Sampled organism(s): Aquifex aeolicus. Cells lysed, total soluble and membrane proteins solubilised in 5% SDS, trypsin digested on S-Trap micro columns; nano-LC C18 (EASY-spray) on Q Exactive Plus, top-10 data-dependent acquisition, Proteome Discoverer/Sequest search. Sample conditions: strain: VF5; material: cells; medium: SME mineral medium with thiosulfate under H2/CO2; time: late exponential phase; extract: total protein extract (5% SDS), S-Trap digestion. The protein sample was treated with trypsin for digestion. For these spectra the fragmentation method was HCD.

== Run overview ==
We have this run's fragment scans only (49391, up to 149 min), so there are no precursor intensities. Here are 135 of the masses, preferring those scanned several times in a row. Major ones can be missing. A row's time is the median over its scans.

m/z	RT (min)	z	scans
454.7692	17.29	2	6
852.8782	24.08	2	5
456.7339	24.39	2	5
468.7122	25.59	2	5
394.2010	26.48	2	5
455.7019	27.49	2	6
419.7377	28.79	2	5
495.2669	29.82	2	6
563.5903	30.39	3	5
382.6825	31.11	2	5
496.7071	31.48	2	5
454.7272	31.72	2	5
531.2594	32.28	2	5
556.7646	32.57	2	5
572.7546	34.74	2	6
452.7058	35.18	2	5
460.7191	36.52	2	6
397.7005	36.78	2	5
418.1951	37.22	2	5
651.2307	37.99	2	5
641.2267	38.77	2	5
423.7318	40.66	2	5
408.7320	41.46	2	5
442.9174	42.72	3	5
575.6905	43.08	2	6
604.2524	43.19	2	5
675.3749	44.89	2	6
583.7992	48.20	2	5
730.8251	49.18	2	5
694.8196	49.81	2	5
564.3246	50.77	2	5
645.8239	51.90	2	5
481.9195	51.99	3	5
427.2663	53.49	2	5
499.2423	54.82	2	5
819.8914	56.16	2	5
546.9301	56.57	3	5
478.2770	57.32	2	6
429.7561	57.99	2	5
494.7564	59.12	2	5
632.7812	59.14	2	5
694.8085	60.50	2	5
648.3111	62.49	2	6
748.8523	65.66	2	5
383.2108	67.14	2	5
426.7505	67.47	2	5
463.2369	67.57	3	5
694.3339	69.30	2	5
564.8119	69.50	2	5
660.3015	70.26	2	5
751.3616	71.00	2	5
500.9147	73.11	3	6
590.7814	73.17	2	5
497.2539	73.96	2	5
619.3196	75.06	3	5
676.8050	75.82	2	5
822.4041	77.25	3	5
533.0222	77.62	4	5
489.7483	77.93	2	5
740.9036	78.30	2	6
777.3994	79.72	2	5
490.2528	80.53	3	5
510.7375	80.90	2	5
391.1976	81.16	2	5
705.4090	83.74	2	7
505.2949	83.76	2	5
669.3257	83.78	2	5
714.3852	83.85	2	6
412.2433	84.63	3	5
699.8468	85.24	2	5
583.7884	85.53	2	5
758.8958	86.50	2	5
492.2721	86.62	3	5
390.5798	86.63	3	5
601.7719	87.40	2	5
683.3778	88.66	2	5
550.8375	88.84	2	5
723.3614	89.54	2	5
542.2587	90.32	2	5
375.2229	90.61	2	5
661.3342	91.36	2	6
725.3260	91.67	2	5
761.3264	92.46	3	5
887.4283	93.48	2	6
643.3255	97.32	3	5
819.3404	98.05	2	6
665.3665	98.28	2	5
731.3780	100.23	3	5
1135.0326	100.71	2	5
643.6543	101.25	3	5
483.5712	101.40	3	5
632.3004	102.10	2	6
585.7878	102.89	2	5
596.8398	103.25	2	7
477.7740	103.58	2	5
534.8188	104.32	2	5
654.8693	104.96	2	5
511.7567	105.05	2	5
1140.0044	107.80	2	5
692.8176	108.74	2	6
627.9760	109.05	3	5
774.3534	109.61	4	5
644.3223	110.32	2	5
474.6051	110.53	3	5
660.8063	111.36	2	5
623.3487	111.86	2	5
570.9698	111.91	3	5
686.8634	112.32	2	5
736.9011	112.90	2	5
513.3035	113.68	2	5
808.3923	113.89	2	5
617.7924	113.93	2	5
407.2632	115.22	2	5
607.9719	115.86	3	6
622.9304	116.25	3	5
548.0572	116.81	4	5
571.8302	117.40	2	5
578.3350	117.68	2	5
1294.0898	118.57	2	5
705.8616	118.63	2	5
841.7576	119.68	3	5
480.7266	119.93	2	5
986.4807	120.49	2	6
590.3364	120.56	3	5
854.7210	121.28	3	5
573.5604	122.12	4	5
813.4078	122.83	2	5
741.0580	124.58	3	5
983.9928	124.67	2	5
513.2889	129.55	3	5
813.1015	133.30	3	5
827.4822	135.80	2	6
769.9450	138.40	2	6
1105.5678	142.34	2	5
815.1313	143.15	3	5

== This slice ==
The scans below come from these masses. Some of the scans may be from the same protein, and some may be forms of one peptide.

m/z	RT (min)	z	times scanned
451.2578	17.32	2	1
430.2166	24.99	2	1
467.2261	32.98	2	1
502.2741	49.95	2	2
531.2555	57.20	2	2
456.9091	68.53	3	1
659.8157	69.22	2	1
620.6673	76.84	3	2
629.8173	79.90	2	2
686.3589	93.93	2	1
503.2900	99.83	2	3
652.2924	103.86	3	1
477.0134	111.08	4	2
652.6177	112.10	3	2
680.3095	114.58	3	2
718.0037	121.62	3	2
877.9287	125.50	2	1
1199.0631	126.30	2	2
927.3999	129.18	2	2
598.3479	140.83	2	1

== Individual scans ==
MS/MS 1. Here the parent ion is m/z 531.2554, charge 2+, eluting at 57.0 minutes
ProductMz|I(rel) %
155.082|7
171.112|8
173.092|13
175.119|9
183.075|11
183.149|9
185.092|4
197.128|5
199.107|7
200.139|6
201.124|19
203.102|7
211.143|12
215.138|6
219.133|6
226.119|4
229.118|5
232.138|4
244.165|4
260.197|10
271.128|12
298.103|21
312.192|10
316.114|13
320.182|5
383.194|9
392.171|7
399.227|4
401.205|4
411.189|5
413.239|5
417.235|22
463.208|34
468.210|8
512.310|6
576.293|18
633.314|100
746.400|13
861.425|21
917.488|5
Proposed peptide: EADIGLAC[Carbamidomethyl]GR
Conf.: 99%
Peak labels: 171.11 [internal IG] | 173.09 [a2] | 175.12 [y1] | 183.08 [b2-H2O] | 201.12 [internal DI-CO] | 229.12 [internal DI] | 232.14 [y2] | 298.10 [b3-H2O] | 316.11 [b3] | 392.17 [y3] | 411.19 [b4-H2O] | 463.21 [y4] | 468.21 [b5-H2O] | 576.29 [y5] | 633.31 [y6] | 746.40 [y7] | 861.43 [y8]

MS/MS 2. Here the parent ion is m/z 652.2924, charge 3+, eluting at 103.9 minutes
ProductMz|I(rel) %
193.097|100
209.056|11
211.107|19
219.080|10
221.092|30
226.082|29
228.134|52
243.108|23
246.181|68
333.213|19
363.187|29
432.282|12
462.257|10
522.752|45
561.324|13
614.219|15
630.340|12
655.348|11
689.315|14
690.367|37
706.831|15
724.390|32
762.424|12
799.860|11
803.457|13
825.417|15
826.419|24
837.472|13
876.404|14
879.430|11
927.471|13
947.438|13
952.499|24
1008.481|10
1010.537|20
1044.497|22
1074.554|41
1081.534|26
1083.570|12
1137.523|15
Proposed peptide: NQNGEFQEESHFFDVK
Conf.: 99%
Peak labels: 226.08 [b2-NH3] | 243.11 [b2] | 246.18 [y2] | 655.35 [y5] | 706.83 [y11++] | 799.86 [y13++] | 879.43 [y7] | 1008.48 [y8] | 1137.52 [y9]

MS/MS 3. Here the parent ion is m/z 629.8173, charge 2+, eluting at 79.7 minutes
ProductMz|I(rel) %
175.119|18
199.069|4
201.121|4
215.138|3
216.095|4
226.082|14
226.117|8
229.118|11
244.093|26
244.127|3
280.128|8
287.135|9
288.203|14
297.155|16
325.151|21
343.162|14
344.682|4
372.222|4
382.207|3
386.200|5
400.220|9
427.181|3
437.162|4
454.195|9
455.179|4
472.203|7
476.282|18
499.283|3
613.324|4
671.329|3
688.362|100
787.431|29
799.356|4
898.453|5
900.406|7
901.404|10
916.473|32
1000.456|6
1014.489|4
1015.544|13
Proposed peptide: ENVEVPDSLTR
Conf.: 99%
Peak labels: 175.12 [y1] | 201.12 [internal SL] | 215.14 [internal LT] | 216.10 [a2] | 226.08 [b2-H2O] | 229.12 [internal VE] | 244.09 [b2] | 325.15 [b3-H2O] | 343.16 [b3] | 344.68 [y6++] | 372.22 [y3-NH3] | 454.20 [b4-H2O] | 455.18 [b4-NH3] | 472.20 [b4] | 476.28 [y4] | 688.36 [y6] | 787.43 [y7] | 916.47 [y8] | 1015.54 [y9]

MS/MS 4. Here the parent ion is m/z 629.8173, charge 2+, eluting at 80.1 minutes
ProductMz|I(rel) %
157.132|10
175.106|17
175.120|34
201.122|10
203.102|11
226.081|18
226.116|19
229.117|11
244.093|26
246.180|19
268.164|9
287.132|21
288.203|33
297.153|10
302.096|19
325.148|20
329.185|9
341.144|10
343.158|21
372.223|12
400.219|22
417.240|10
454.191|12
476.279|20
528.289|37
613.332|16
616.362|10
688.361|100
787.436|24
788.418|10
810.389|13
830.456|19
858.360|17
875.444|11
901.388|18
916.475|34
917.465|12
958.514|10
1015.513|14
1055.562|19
The same precursor as scan 3 and at about the same time. Shared peaks include that scan's b2, b3, y1, y4, y6, y7 and y8.
Proposed peptide: ENVEVPDSLTR
Conf.: 99%
Peak labels: 175.12 [y1] | 201.12 [internal SL] | 226.08 [b2-H2O] | 229.12 [internal VE] | 244.09 [b2] | 325.15 [b3-H2O] | 343.16 [b3] | 372.22 [y3-NH3] | 454.19 [b4-H2O] | 476.28 [y4] | 688.36 [y6] | 787.44 [y7] | 916.48 [y8]

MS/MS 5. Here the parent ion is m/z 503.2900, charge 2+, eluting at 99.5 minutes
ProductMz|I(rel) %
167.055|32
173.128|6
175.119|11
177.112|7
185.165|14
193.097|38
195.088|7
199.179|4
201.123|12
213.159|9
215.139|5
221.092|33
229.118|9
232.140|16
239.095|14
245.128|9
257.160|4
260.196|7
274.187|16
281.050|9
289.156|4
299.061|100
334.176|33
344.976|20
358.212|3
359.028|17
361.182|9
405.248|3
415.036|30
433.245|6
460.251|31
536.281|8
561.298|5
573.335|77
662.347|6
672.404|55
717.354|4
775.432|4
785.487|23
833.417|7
Proposed peptide: GYLVLVEGR
Conf.: 99%
Peak labels: 175.12 [y1] | 185.17 [internal LV-CO] | 193.10 [a2] | 201.12 [internal VE-CO] | 213.16 [internal LV] | 221.09 [b2] | 229.12 [internal VE] | 232.14 [y2] | 334.18 [b3] | 361.18 [y3] | 405.25 [a4] | 433.25 [b4] | 460.25 [y4] | 573.34 [y5] | 672.40 [y6] | 785.49 [y7]

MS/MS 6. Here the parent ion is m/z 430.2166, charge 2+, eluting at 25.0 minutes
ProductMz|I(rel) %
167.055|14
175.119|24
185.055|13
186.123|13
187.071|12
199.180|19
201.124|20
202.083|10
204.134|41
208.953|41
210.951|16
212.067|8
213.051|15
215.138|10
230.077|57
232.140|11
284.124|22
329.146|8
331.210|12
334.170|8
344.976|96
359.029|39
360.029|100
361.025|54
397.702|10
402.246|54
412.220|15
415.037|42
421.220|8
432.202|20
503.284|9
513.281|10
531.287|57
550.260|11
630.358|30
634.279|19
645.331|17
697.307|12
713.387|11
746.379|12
Proposed peptide: DNVEAVGR
Conf.: 99%
Peak labels: 175.12 [y1] | 202.08 [a2] | 212.07 [b2-H2O] | 213.05 [b2-NH3] | 230.08 [b2] | 232.14 [y2] | 329.15 [b3] | 331.21 [y3] | 402.25 [y4] | 513.28 [y5-H2O] | 531.29 [y5] | 630.36 [y6]

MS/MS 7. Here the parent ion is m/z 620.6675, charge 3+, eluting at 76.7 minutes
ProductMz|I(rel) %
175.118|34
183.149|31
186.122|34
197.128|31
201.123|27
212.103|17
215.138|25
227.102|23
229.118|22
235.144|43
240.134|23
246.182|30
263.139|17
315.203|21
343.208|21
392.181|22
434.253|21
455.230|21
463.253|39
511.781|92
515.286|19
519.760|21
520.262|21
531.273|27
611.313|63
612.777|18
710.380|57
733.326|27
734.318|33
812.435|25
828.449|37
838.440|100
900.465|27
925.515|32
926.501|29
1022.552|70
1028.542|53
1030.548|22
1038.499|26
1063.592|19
Proposed peptide: ERPEVVQPPPLSPGETK
Conf.: 90%
Peak labels: 463.25 [y9++] | 511.78 [y10++] | 531.27 [y5] | 611.31 [b5] | 710.38 [b6] | 828.45 [y8] | 838.44 [b7] | 1022.55 [y10]

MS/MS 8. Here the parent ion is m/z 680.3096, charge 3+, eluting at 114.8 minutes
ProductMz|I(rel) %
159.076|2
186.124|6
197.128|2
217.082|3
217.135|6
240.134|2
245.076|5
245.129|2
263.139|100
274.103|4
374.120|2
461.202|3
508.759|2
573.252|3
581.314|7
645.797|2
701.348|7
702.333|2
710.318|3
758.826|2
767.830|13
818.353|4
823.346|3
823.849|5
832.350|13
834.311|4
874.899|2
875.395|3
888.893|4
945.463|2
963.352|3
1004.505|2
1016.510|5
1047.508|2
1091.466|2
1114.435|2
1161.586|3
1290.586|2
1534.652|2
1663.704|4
Proposed peptide: GKEEEKPFTDEEDEIPF
Conf.: 99%
Peak labels: 186.12 [b2] | 217.08 [internal TD] | 245.08 [internal DE] | 245.13 [y2-H2O] | 263.14 [y2] | 374.12 [internal DEE] | 461.20 [internal PFTD] | 573.25 [b5] | 645.80 [b11++] | 701.35 [b6] | 710.32 [b12++] | 758.83 [b13-H2O++] | 767.83 [b13++] | 823.35 [b14-H2O++] | 823.85 [b14-H2O++ 13C] | 832.35 [b14++] | 888.89 [b15++] | 945.46 [b8] | 1290.59 [b11] | 1534.65 [b13] | 1663.70 [b14]

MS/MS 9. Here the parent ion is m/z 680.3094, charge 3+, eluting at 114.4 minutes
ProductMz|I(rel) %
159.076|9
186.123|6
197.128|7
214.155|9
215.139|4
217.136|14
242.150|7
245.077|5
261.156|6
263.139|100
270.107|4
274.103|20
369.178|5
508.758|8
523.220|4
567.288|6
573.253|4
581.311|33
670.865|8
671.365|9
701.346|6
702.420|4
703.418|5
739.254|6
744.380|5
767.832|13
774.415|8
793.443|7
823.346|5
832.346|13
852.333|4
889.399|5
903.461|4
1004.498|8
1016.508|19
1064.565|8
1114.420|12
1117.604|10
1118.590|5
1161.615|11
Same precursor as scan 8 and at about the same time. Recurring here: that scan's b2, b5, b6, b13++, b14++ and y2.
Proposed peptide: GKEEEKPFTDEEDEIPF
Conf.: 90%
Peak labels: 186.12 [b2] | 263.14 [y2] | 573.25 [b5] | 701.35 [b6] | 767.83 [b13++] | 823.35 [b14-H2O++] | 832.35 [b14++]

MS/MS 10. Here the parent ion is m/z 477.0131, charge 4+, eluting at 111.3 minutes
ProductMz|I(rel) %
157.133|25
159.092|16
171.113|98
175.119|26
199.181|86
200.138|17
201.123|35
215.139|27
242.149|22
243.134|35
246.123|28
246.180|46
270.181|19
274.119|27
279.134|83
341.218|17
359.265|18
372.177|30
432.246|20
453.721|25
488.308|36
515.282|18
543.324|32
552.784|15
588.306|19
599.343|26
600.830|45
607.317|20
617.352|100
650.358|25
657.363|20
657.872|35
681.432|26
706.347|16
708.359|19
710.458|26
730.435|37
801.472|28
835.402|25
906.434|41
Proposed peptide: VAVPHKEDVEALEEIVK
Conf.: 99%
Peak labels: 171.11 [b2] | 246.18 [y2] | 270.18 [b3] | 359.27 [y3] | 372.18 [internal LEE] | 488.31 [y4] | 552.78 [b10++] | 588.31 [b11++] | 599.34 [y5-H2O] | 617.35 [y5] | 706.35 [internal PHKEDV] | 730.44 [y6] | 801.47 [y7]

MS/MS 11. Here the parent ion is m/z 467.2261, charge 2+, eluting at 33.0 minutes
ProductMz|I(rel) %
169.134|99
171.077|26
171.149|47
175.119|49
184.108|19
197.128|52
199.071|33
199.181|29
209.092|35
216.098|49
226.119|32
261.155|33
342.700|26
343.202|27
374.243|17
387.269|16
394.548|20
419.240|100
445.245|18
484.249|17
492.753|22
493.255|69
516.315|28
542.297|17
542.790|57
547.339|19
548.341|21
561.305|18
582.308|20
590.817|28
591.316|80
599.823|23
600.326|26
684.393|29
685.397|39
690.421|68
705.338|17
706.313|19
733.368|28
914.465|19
Proposed peptide: EAGC[Carbamidomethyl]EIVR
Conf.: 75%
Alternatives: something else - 25%
Peak labels: 175.12 [y1] | 387.27 [y3] | 516.32 [y4] | 733.37 [y6]

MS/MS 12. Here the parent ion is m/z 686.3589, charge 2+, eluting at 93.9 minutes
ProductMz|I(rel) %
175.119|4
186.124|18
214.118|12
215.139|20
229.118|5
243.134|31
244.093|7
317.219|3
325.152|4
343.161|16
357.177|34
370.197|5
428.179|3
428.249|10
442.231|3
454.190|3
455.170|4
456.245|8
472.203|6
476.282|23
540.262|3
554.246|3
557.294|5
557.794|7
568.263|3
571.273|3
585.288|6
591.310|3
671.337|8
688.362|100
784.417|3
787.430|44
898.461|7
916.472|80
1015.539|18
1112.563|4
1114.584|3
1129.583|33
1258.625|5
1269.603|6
Relative to scan 3, this peptide measures about 113.08 Da heavier. Shared peaks include that scan's y1, y4, y6, y7, y8 and y9. Moved by the same mass: that scan's b2 to 357.18 (b3 here), b3 to 456.25 (b4 here), b4 to 585.29 (b5 here).
Proposed peptide: IENVEVPDSLTR
Conf.: 99%
Peak labels: 175.12 [y1] | 186.12 [internal NV-CO] | 214.12 [internal NV] | 215.14 [a2] | 229.12 [internal VE] | 243.13 [b2] | 244.09 [internal EN] | 325.15 [internal ENV-H2O] | 343.16 [internal ENV] | 357.18 [b3] | 428.25 [a4] | 442.23 [internal NVEV] | 456.25 [b4] | 472.20 [internal ENVE] | 476.28 [y4] | 557.29 [a5] | 568.26 [b5-NH3] | 585.29 [b5] | 591.31 [y5] | 671.34 [y6-NH3] | 688.36 [y6] | 787.43 [y7] | 898.46 [y8-H2O] | 916.47 [y8] | 1015.54 [y9] | 1112.56 [y10-NH3] | 1129.58 [y10] | 1258.63 [y11]

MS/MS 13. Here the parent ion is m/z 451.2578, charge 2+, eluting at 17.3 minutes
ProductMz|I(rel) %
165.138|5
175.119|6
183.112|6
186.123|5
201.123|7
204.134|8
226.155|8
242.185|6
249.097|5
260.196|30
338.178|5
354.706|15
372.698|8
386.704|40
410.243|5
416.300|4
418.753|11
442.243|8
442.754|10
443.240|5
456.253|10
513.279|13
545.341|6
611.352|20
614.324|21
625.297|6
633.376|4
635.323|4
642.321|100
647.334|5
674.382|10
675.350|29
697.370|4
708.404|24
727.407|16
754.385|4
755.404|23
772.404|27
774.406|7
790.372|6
Proposed peptide: RVAEGELK
Conf.: 85%
Alternatives: QVREEIK - 5%
Peak labels for the first candidate: 242.19 [y2-H2O] | 260.20 [y2] | 456.25 [b4] | 513.28 [b5] | 614.32 [a6] | 625.30 [b6-NH3] | 642.32 [b6] | 727.41 [y7-H2O] | 755.40 [b7]

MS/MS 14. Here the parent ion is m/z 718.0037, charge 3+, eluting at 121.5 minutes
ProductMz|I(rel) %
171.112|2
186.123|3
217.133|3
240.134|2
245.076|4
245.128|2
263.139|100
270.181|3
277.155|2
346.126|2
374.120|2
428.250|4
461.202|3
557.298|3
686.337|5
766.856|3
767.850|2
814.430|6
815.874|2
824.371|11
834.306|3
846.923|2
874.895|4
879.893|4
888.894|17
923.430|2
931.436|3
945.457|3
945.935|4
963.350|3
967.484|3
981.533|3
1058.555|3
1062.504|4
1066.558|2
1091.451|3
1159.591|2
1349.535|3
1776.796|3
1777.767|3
Against scan 8, this peptide measures about 113.08 Da heavier. The peaks in common include scan 8's y2. Shifted by that mass, divided by the ion's charge: that scan's b5 to 686.34 (b6 here), b6 to 814.43 (b7 here), b8 to 1058.56 (b9 here), b12++ to 766.86 (b13++ here), b13++ to 824.37 (b14++ here).
Proposed peptide: LGKEEEKPFTDEEDEIPF
Conf.: 99%
Peak labels: 171.11 [b2] | 186.12 [internal GK] | 245.08 [internal DE] | 245.13 [y2-H2O] | 263.14 [y2] | 346.13 [internal TDE] | 374.12 [internal DEE] | 428.25 [b4] | 461.20 [internal PFTD] | 557.30 [b5] | 686.34 [b6] | 766.86 [b13++] | 814.43 [b7] | 815.87 [b14-NH3++] | 824.37 [b14++] | 879.89 [b15-H2O++] | 888.89 [b15++] | 1058.56 [b9] | 1159.59 [b10] | 1776.80 [b15]

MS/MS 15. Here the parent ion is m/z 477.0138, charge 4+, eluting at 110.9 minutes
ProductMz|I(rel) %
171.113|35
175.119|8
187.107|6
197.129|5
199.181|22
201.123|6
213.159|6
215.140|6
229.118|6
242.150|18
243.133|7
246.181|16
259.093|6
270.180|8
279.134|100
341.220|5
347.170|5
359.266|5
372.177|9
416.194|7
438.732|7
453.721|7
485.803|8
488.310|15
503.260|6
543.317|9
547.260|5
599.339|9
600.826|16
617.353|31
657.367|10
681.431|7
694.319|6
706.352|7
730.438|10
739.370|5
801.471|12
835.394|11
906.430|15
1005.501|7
The same precursor as scan 10 and at about the same time. The peaks in common include that scan's b2, b3, y2, y3, y4, y5, y6 and y7.
Proposed peptide: VAVPHKEDVEALEEIVK
Conf.: 98%
Peak labels: 171.11 [b2] | 246.18 [y2] | 270.18 [b3] | 359.27 [y3] | 372.18 [internal LEE] | 438.73 [b8++] | 488.31 [y4] | 599.34 [y5-H2O] | 617.35 [y5] | 706.35 [internal PHKEDV] | 730.44 [y6] | 801.47 [y7]

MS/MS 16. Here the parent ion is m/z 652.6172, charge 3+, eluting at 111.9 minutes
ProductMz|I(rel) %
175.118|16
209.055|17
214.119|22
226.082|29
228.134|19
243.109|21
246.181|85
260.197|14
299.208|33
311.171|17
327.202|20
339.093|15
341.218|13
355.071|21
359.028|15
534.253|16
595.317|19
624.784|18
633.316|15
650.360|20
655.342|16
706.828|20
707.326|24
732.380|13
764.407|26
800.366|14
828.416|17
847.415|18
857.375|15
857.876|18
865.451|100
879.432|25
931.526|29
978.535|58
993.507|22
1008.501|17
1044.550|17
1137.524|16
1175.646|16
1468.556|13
Relative to scan 2, this peptide measures about 0.97 Da heavier. Shared peaks include that scan's b2, y2, y5, y7, y9 and y11++.
Proposed peptide: NQN[Deamidated]GEFQEESHFFDVK
Conf.: 85%
Alternatives: something else - 15%
Peak labels: 226.08 [b2-NH3] | 243.11 [b2] | 246.18 [y2] | 624.78 [y10-NH3++] | 655.34 [y5] | 706.83 [y11++] | 707.33 [y11++ 13C] | 857.38 [y14++] | 857.88 [y14++ 13C] | 879.43 [y7] | 1137.52 [y9]

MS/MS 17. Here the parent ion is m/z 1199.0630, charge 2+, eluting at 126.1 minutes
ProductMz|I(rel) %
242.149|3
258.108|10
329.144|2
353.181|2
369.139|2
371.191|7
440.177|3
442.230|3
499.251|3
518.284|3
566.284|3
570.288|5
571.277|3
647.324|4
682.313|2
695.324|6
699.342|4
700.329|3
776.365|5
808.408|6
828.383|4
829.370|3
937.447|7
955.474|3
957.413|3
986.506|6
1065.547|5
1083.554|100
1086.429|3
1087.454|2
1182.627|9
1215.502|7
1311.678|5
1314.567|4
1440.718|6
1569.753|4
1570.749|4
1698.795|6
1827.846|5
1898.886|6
Proposed peptide: GAELQAEEEEEVPPIEEEIEK
Conf.: 99%
Peak labels: 242.15 [internal LQ] | 258.11 [b3] | 329.14 [internal QAE] | 353.18 [b4-H2O] | 371.19 [b4] | 442.23 [internal AELQ] | 499.25 [b5] | 518.28 [y4] | 566.28 [internal PPIEE] | 570.29 [b6] | 647.32 [y5] | 682.31 [b7-NH3] | 695.32 [internal PPIEEE] | 699.34 [b7] | 776.37 [y6] | 828.38 [b8] | 957.41 [b9] | 986.51 [y8] | 1065.55 [y9-H2O] | 1083.55 [y9] | 1182.63 [y10] | 1215.50 [b11] | 1311.68 [y11] | 1314.57 [b12] | 1440.72 [y12] | 1569.75 [y13] | 1570.75 [y13 13C] | 1698.80 [y14] | 1827.85 [y15] | 1898.89 [y16]

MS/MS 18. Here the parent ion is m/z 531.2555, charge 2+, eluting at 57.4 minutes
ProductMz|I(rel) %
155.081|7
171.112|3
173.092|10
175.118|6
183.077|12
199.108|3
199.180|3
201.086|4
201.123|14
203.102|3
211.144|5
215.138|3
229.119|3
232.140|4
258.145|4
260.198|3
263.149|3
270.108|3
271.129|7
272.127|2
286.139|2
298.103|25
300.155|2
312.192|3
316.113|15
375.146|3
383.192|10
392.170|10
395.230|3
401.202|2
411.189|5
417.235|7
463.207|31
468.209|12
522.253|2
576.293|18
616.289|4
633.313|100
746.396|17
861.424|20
Same precursor as scan 1 and at about the same time. The peaks in common include scan 1's y1, y2, y3, y4, y5, y6, y7 and y8.
Proposed peptide: EADIGLAC[Carbamidomethyl]GR
Conf.: 99%
Peak labels: 171.11 [internal IG] | 173.09 [a2] | 175.12 [y1] | 183.08 [b2-H2O] | 201.09 [b2] | 201.12 [internal DI-CO] | 229.12 [internal DI] | 232.14 [y2] | 286.14 [internal DIG] | 298.10 [b3-H2O] | 300.16 [internal ADI] | 316.11 [b3] | 375.15 [y3-NH3] | 392.17 [y3] | 411.19 [b4-H2O] | 463.21 [y4] | 468.21 [b5-H2O] | 522.25 [p-H2O++] | 576.29 [y5] | 616.29 [y6-NH3] | 633.31 [y6] | 746.40 [y7] | 861.42 [y8]

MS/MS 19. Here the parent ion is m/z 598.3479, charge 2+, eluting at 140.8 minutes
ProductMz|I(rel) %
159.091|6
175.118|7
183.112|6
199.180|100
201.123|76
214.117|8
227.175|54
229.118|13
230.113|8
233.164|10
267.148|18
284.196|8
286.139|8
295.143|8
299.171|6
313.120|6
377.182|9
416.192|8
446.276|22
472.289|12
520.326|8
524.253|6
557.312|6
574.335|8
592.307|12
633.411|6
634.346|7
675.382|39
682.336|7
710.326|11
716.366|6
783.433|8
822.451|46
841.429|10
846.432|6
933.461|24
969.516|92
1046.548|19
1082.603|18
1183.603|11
Proposed peptide: ILFFTQWLK
Conf.: 99%
Peak labels: 159.09 [imm. W] | 199.18 [a2] | 227.18 [b2] | 230.11 [internal TQ] | 267.15 [internal FF-CO] | 295.14 [internal FF] | 377.18 [internal FTQ] | 416.19 [internal TQW] | 446.28 [y3] | 524.25 [internal FFTQ] | 557.31 [y4-NH3] | 574.34 [y4] | 675.38 [y5] | 822.45 [y6] | 969.52 [y7] | 1082.60 [y8]
Probable second peptide in the scan: DIGLIVHLSASTDLSPR, 3+, precursor 598.66. Ions: 175.12 [y1] | 229.12 [b2] | 286.14 [b3] | 472.29 [y4] | 846.43 [y8] | 933.46 [y9] | 1046.55 [y10] | 1183.60 [y11]

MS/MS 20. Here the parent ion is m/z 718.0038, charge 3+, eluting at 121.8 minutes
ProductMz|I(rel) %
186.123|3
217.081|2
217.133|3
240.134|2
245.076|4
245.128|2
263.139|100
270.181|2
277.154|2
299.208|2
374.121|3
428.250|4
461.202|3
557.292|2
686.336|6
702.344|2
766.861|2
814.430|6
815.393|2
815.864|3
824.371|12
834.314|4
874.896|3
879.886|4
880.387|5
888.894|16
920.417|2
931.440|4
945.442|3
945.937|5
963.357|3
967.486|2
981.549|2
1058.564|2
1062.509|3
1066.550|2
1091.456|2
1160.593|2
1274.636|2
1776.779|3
The same precursor as scan 14 and at about the same time. Recurring here: scan 14's b5, b6, b7, b13++, b14++, b15, b15++ and y2.
Proposed peptide: LGKEEEKPFTDEEDEIPF
Conf.: 99%
Peak labels: 186.12 [internal GK] | 217.08 [internal TD] | 245.08 [internal DE] | 245.13 [y2-H2O] | 263.14 [y2] | 299.21 [b3] | 374.12 [internal DEE] | 428.25 [b4] | 461.20 [internal PFTD] | 557.29 [b5] | 686.34 [b6] | 702.34 [b12++] | 766.86 [b13++] | 814.43 [b7] | 815.86 [b14-NH3++] | 824.37 [b14++] | 879.89 [b15-H2O++] | 880.39 [b15-NH3++] | 888.89 [b15++] | 945.44 [b16++] | 945.94 [b16++ 13C] | 1274.64 [b11] | 1776.78 [b15]

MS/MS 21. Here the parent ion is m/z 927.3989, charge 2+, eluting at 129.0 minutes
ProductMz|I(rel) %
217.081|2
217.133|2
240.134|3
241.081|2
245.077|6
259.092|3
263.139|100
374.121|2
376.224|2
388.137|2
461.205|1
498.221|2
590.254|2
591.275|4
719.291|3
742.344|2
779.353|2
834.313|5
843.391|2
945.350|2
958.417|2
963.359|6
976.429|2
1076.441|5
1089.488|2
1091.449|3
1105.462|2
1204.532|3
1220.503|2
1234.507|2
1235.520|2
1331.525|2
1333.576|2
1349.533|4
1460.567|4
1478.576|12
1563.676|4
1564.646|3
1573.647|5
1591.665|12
Compared with scan 8, this peptide measures about 185.12 Da lighter. Shared peaks include that scan's y2. Moved by the same mass: scan 8's b5 to 388.14 (b3 here), b11 to 1105.46 (b9 here), b13 to 1349.53 (b11 here), b14 to 1478.58 (b12 here).
Proposed peptide: EEEKPFTDEEDEIPF
Conf.: 99%
Peak labels: 217.08 [internal TD] | 241.08 [b2-H2O] | 245.08 [internal DE] | 259.09 [b2] | 263.14 [y2] | 374.12 [internal DEE] | 376.22 [y3] | 388.14 [b3] | 461.21 [internal PFTD] | 498.22 [b4-H2O] | 719.29 [internal PFTDEE] | 742.34 [b6-H2O] | 843.39 [b7-H2O] | 958.42 [b8-H2O] | 976.43 [b8] | 1076.44 [y9-H2O] | 1105.46 [b9] | 1234.51 [b10] | 1235.52 [b10 13C] | 1331.53 [b11-H2O] | 1349.53 [b11] | 1460.57 [b12-H2O] | 1478.58 [b12] | 1563.68 [a13] | 1573.65 [b13-H2O] | 1591.67 [b13]

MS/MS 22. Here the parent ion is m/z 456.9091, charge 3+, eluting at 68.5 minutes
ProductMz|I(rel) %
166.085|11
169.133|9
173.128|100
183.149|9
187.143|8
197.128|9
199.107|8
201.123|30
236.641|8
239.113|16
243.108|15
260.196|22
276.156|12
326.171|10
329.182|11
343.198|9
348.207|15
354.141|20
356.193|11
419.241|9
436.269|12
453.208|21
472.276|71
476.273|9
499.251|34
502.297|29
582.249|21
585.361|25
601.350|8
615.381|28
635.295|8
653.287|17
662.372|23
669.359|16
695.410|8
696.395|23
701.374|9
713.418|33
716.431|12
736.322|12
Proposed peptide: THDVEATLNQIK
Conf.: 99%
Peak labels: 239.11 [b2] | 260.20 [y2] | 329.18 [internal TLN] | 354.14 [b3] | 356.19 [internal LNQ] | 453.21 [b4] | 502.30 [y4] | 582.25 [b5] | 615.38 [y5] | 653.29 [b6] | 716.43 [y6] | 736.32 [b7-H2O]

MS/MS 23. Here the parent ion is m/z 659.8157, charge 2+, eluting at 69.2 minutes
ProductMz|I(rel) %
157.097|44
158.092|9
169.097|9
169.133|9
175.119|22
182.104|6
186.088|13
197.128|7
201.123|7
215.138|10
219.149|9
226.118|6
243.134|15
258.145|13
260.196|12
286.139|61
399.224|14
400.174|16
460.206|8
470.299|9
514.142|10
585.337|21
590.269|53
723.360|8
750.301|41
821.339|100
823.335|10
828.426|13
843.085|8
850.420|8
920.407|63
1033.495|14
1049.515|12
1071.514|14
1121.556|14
Proposed peptide: GVEIVAC[Carbamidomethyl]PTC[Carbamidomethyl]GR
Conf.: 99%
Peak labels: 157.10 [b2] | 158.09 [y1-NH3] | 175.12 [y1] | 215.14 [internal EI-CO] | 243.13 [internal EI] | 258.15 [a3] | 286.14 [b3] | 399.22 [b4] | 590.27 [y5] | 750.30 [y6] | 821.34 [y7] | 920.41 [y8] | 1033.50 [y9]

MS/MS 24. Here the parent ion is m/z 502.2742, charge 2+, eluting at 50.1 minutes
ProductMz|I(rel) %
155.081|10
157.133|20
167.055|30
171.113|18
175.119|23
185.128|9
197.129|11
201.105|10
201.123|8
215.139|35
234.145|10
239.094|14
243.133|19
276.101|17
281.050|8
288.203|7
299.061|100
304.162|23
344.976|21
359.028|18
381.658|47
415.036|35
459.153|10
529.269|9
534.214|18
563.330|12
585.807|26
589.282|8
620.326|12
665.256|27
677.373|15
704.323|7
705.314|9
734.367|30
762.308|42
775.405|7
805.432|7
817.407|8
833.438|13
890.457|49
Proposed peptide: IGVNSGSLEK
Conf.: 90%
Peak labels: 171.11 [b2] | 620.33 [y6] | 734.37 [y7] | 833.44 [y8] | 890.46 [y9]

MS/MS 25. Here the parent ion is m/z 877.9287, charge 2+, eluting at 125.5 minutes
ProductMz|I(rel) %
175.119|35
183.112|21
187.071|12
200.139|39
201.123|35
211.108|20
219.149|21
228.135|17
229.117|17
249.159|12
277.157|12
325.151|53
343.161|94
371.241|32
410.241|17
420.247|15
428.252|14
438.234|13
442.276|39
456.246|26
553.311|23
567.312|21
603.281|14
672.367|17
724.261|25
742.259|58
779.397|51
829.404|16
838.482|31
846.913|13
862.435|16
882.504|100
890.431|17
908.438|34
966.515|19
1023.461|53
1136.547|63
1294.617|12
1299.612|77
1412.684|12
Proposed peptide: EVNIYLDEPDFTTAK
Conf.: 99%
Peak labels: 200.14 [y2-H2O] | 201.12 [a2] | 211.11 [b2-H2O] | 228.14 [internal NI] | 229.12 [b2] | 249.16 [internal IY-CO] | 277.16 [internal IY] | 325.15 [b3-H2O] | 343.16 [b3] | 420.25 [y4] | 428.25 [a4] | 438.23 [b4-H2O] | 456.25 [b4] | 567.31 [y5] | 779.40 [y7] | 829.40 [b7-H2O] | 890.43 [y8-H2O] | 908.44 [y8] | 1023.46 [y9] | 1136.55 [y10] | 1299.61 [y11] | 1412.68 [y12]

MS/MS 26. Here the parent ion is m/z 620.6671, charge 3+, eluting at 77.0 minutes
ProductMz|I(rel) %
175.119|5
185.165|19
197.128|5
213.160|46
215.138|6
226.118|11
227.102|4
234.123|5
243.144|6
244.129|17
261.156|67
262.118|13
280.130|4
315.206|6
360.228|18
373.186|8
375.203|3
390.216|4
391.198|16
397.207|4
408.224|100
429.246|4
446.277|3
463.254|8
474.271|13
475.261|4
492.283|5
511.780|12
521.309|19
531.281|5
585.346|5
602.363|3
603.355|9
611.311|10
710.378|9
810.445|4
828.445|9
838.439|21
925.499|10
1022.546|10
Same precursor as scan 7 and at about the same time. Recurring here: that scan's b5, b6, b7, y5, y8, y9++, y10 and y10++.
Proposed peptide: ERPEVVQPPPLSPGETK
Conf.: 90%
Peak labels: 463.25 [y9++] | 511.78 [y10++] | 531.28 [y5] | 611.31 [b5] | 710.38 [b6] | 810.45 [y8-H2O] | 828.45 [y8] | 838.44 [b7] | 925.50 [y9] | 1022.55 [y10]

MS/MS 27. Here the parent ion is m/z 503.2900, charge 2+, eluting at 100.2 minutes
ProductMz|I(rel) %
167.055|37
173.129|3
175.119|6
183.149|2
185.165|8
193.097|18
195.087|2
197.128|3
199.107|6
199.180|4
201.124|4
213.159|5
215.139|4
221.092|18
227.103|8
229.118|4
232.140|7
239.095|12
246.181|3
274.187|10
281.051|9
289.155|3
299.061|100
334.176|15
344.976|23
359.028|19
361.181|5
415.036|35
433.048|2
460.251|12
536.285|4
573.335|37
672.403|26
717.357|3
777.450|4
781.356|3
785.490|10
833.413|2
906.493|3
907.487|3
Same precursor as scan 5. The peaks in common include that scan's b3, y1, y2, y3, y4, y5, y6 and y7.
Proposed peptide: GYLVLVEGR
Conf.: 99%
Peak labels: 175.12 [y1] | 193.10 [a2] | 221.09 [b2] | 232.14 [y2] | 334.18 [b3] | 361.18 [y3] | 460.25 [y4] | 573.34 [y5] | 672.40 [y6] | 785.49 [y7]

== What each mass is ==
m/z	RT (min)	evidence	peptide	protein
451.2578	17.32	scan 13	RVAEGELK	CRISPR type III-B/RAMP module-associated protein Cmr5 (O66705)
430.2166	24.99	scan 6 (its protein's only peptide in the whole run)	DNVEAVGR	nuoJ1 (rests on one peptide)
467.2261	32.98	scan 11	EAGC[Carbamidomethyl]EIVR (uncertain)	ispG, if the peptide is right
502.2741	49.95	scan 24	IGVNSGSLEK	ispG
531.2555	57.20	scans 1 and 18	EADIGLAC[Carbamidomethyl]GR	ispG
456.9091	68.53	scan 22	THDVEATLNQIK	ispG
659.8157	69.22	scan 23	GVEIVAC[Carbamidomethyl]PTC[Carbamidomethyl]GR	ispG
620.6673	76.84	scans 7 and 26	ERPEVVQPPPLSPGETK	flgI
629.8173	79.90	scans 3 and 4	ENVEVPDSLTR	CRISPR type III-B/RAMP module-associated protein Cmr5 (O66705)
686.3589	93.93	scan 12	IENVEVPDSLTR	CRISPR type III-B/RAMP module-associated protein Cmr5 (O66705)
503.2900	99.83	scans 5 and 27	GYLVLVEGR	ssb
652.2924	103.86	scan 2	NQNGEFQEESHFFDVK	ssb
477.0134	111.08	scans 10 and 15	VAVPHKEDVEALEEIVK	ispG
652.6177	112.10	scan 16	NQN[Deamidated]GEFQEESHFFDVK	ssb
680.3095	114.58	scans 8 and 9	GKEEEKPFTDEEDEIPF	ssb
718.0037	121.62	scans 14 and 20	LGKEEEKPFTDEEDEIPF	ssb
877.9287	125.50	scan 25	EVNIYLDEPDFTTAK	flgI
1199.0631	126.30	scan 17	GAELQAEEEEEVPPIEEEIEK	ssb
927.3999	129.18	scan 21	EEEKPFTDEEDEIPF	ssb
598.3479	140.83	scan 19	ILFFTQWLK	CRISPR type III-B/RAMP module-associated protein Cmr5 (O66705)

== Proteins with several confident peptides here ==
- Scans 1, 10, 15, 18, 22, 23 and 24: 5 peptides of 4-hydroxy-3-methylbut-2-en-1-yl diphosphate synthase (flavodoxin) (ispG, O67496). These scans cover residues 33-44, 56-72, 129-138, 259-270 and 310-319 of its 357 residues. Scan 11 may belong here too.
- Scans 2, 5, 8, 9, 14, 16, 17, 20, 21 and 27: 6 peptides of Single-stranded DNA-binding protein (ssb, O66475). These scans cover residues 39-54, 70-78 and 109-147 of its 147 residues.
- Scans 3, 4, 12, 13 and 19: 4 peptides of CRISPR type III-B/RAMP module-associated protein Cmr5 (aq_384, O66705). These scans cover residues 85-96 and 113-129 of its 133 residues.
- Scans 7, 25 and 26: 2 peptides of Flagellar P-ring protein (flgI, O67608). These scans cover residues 183-197 and 283-299 of its 360 residues.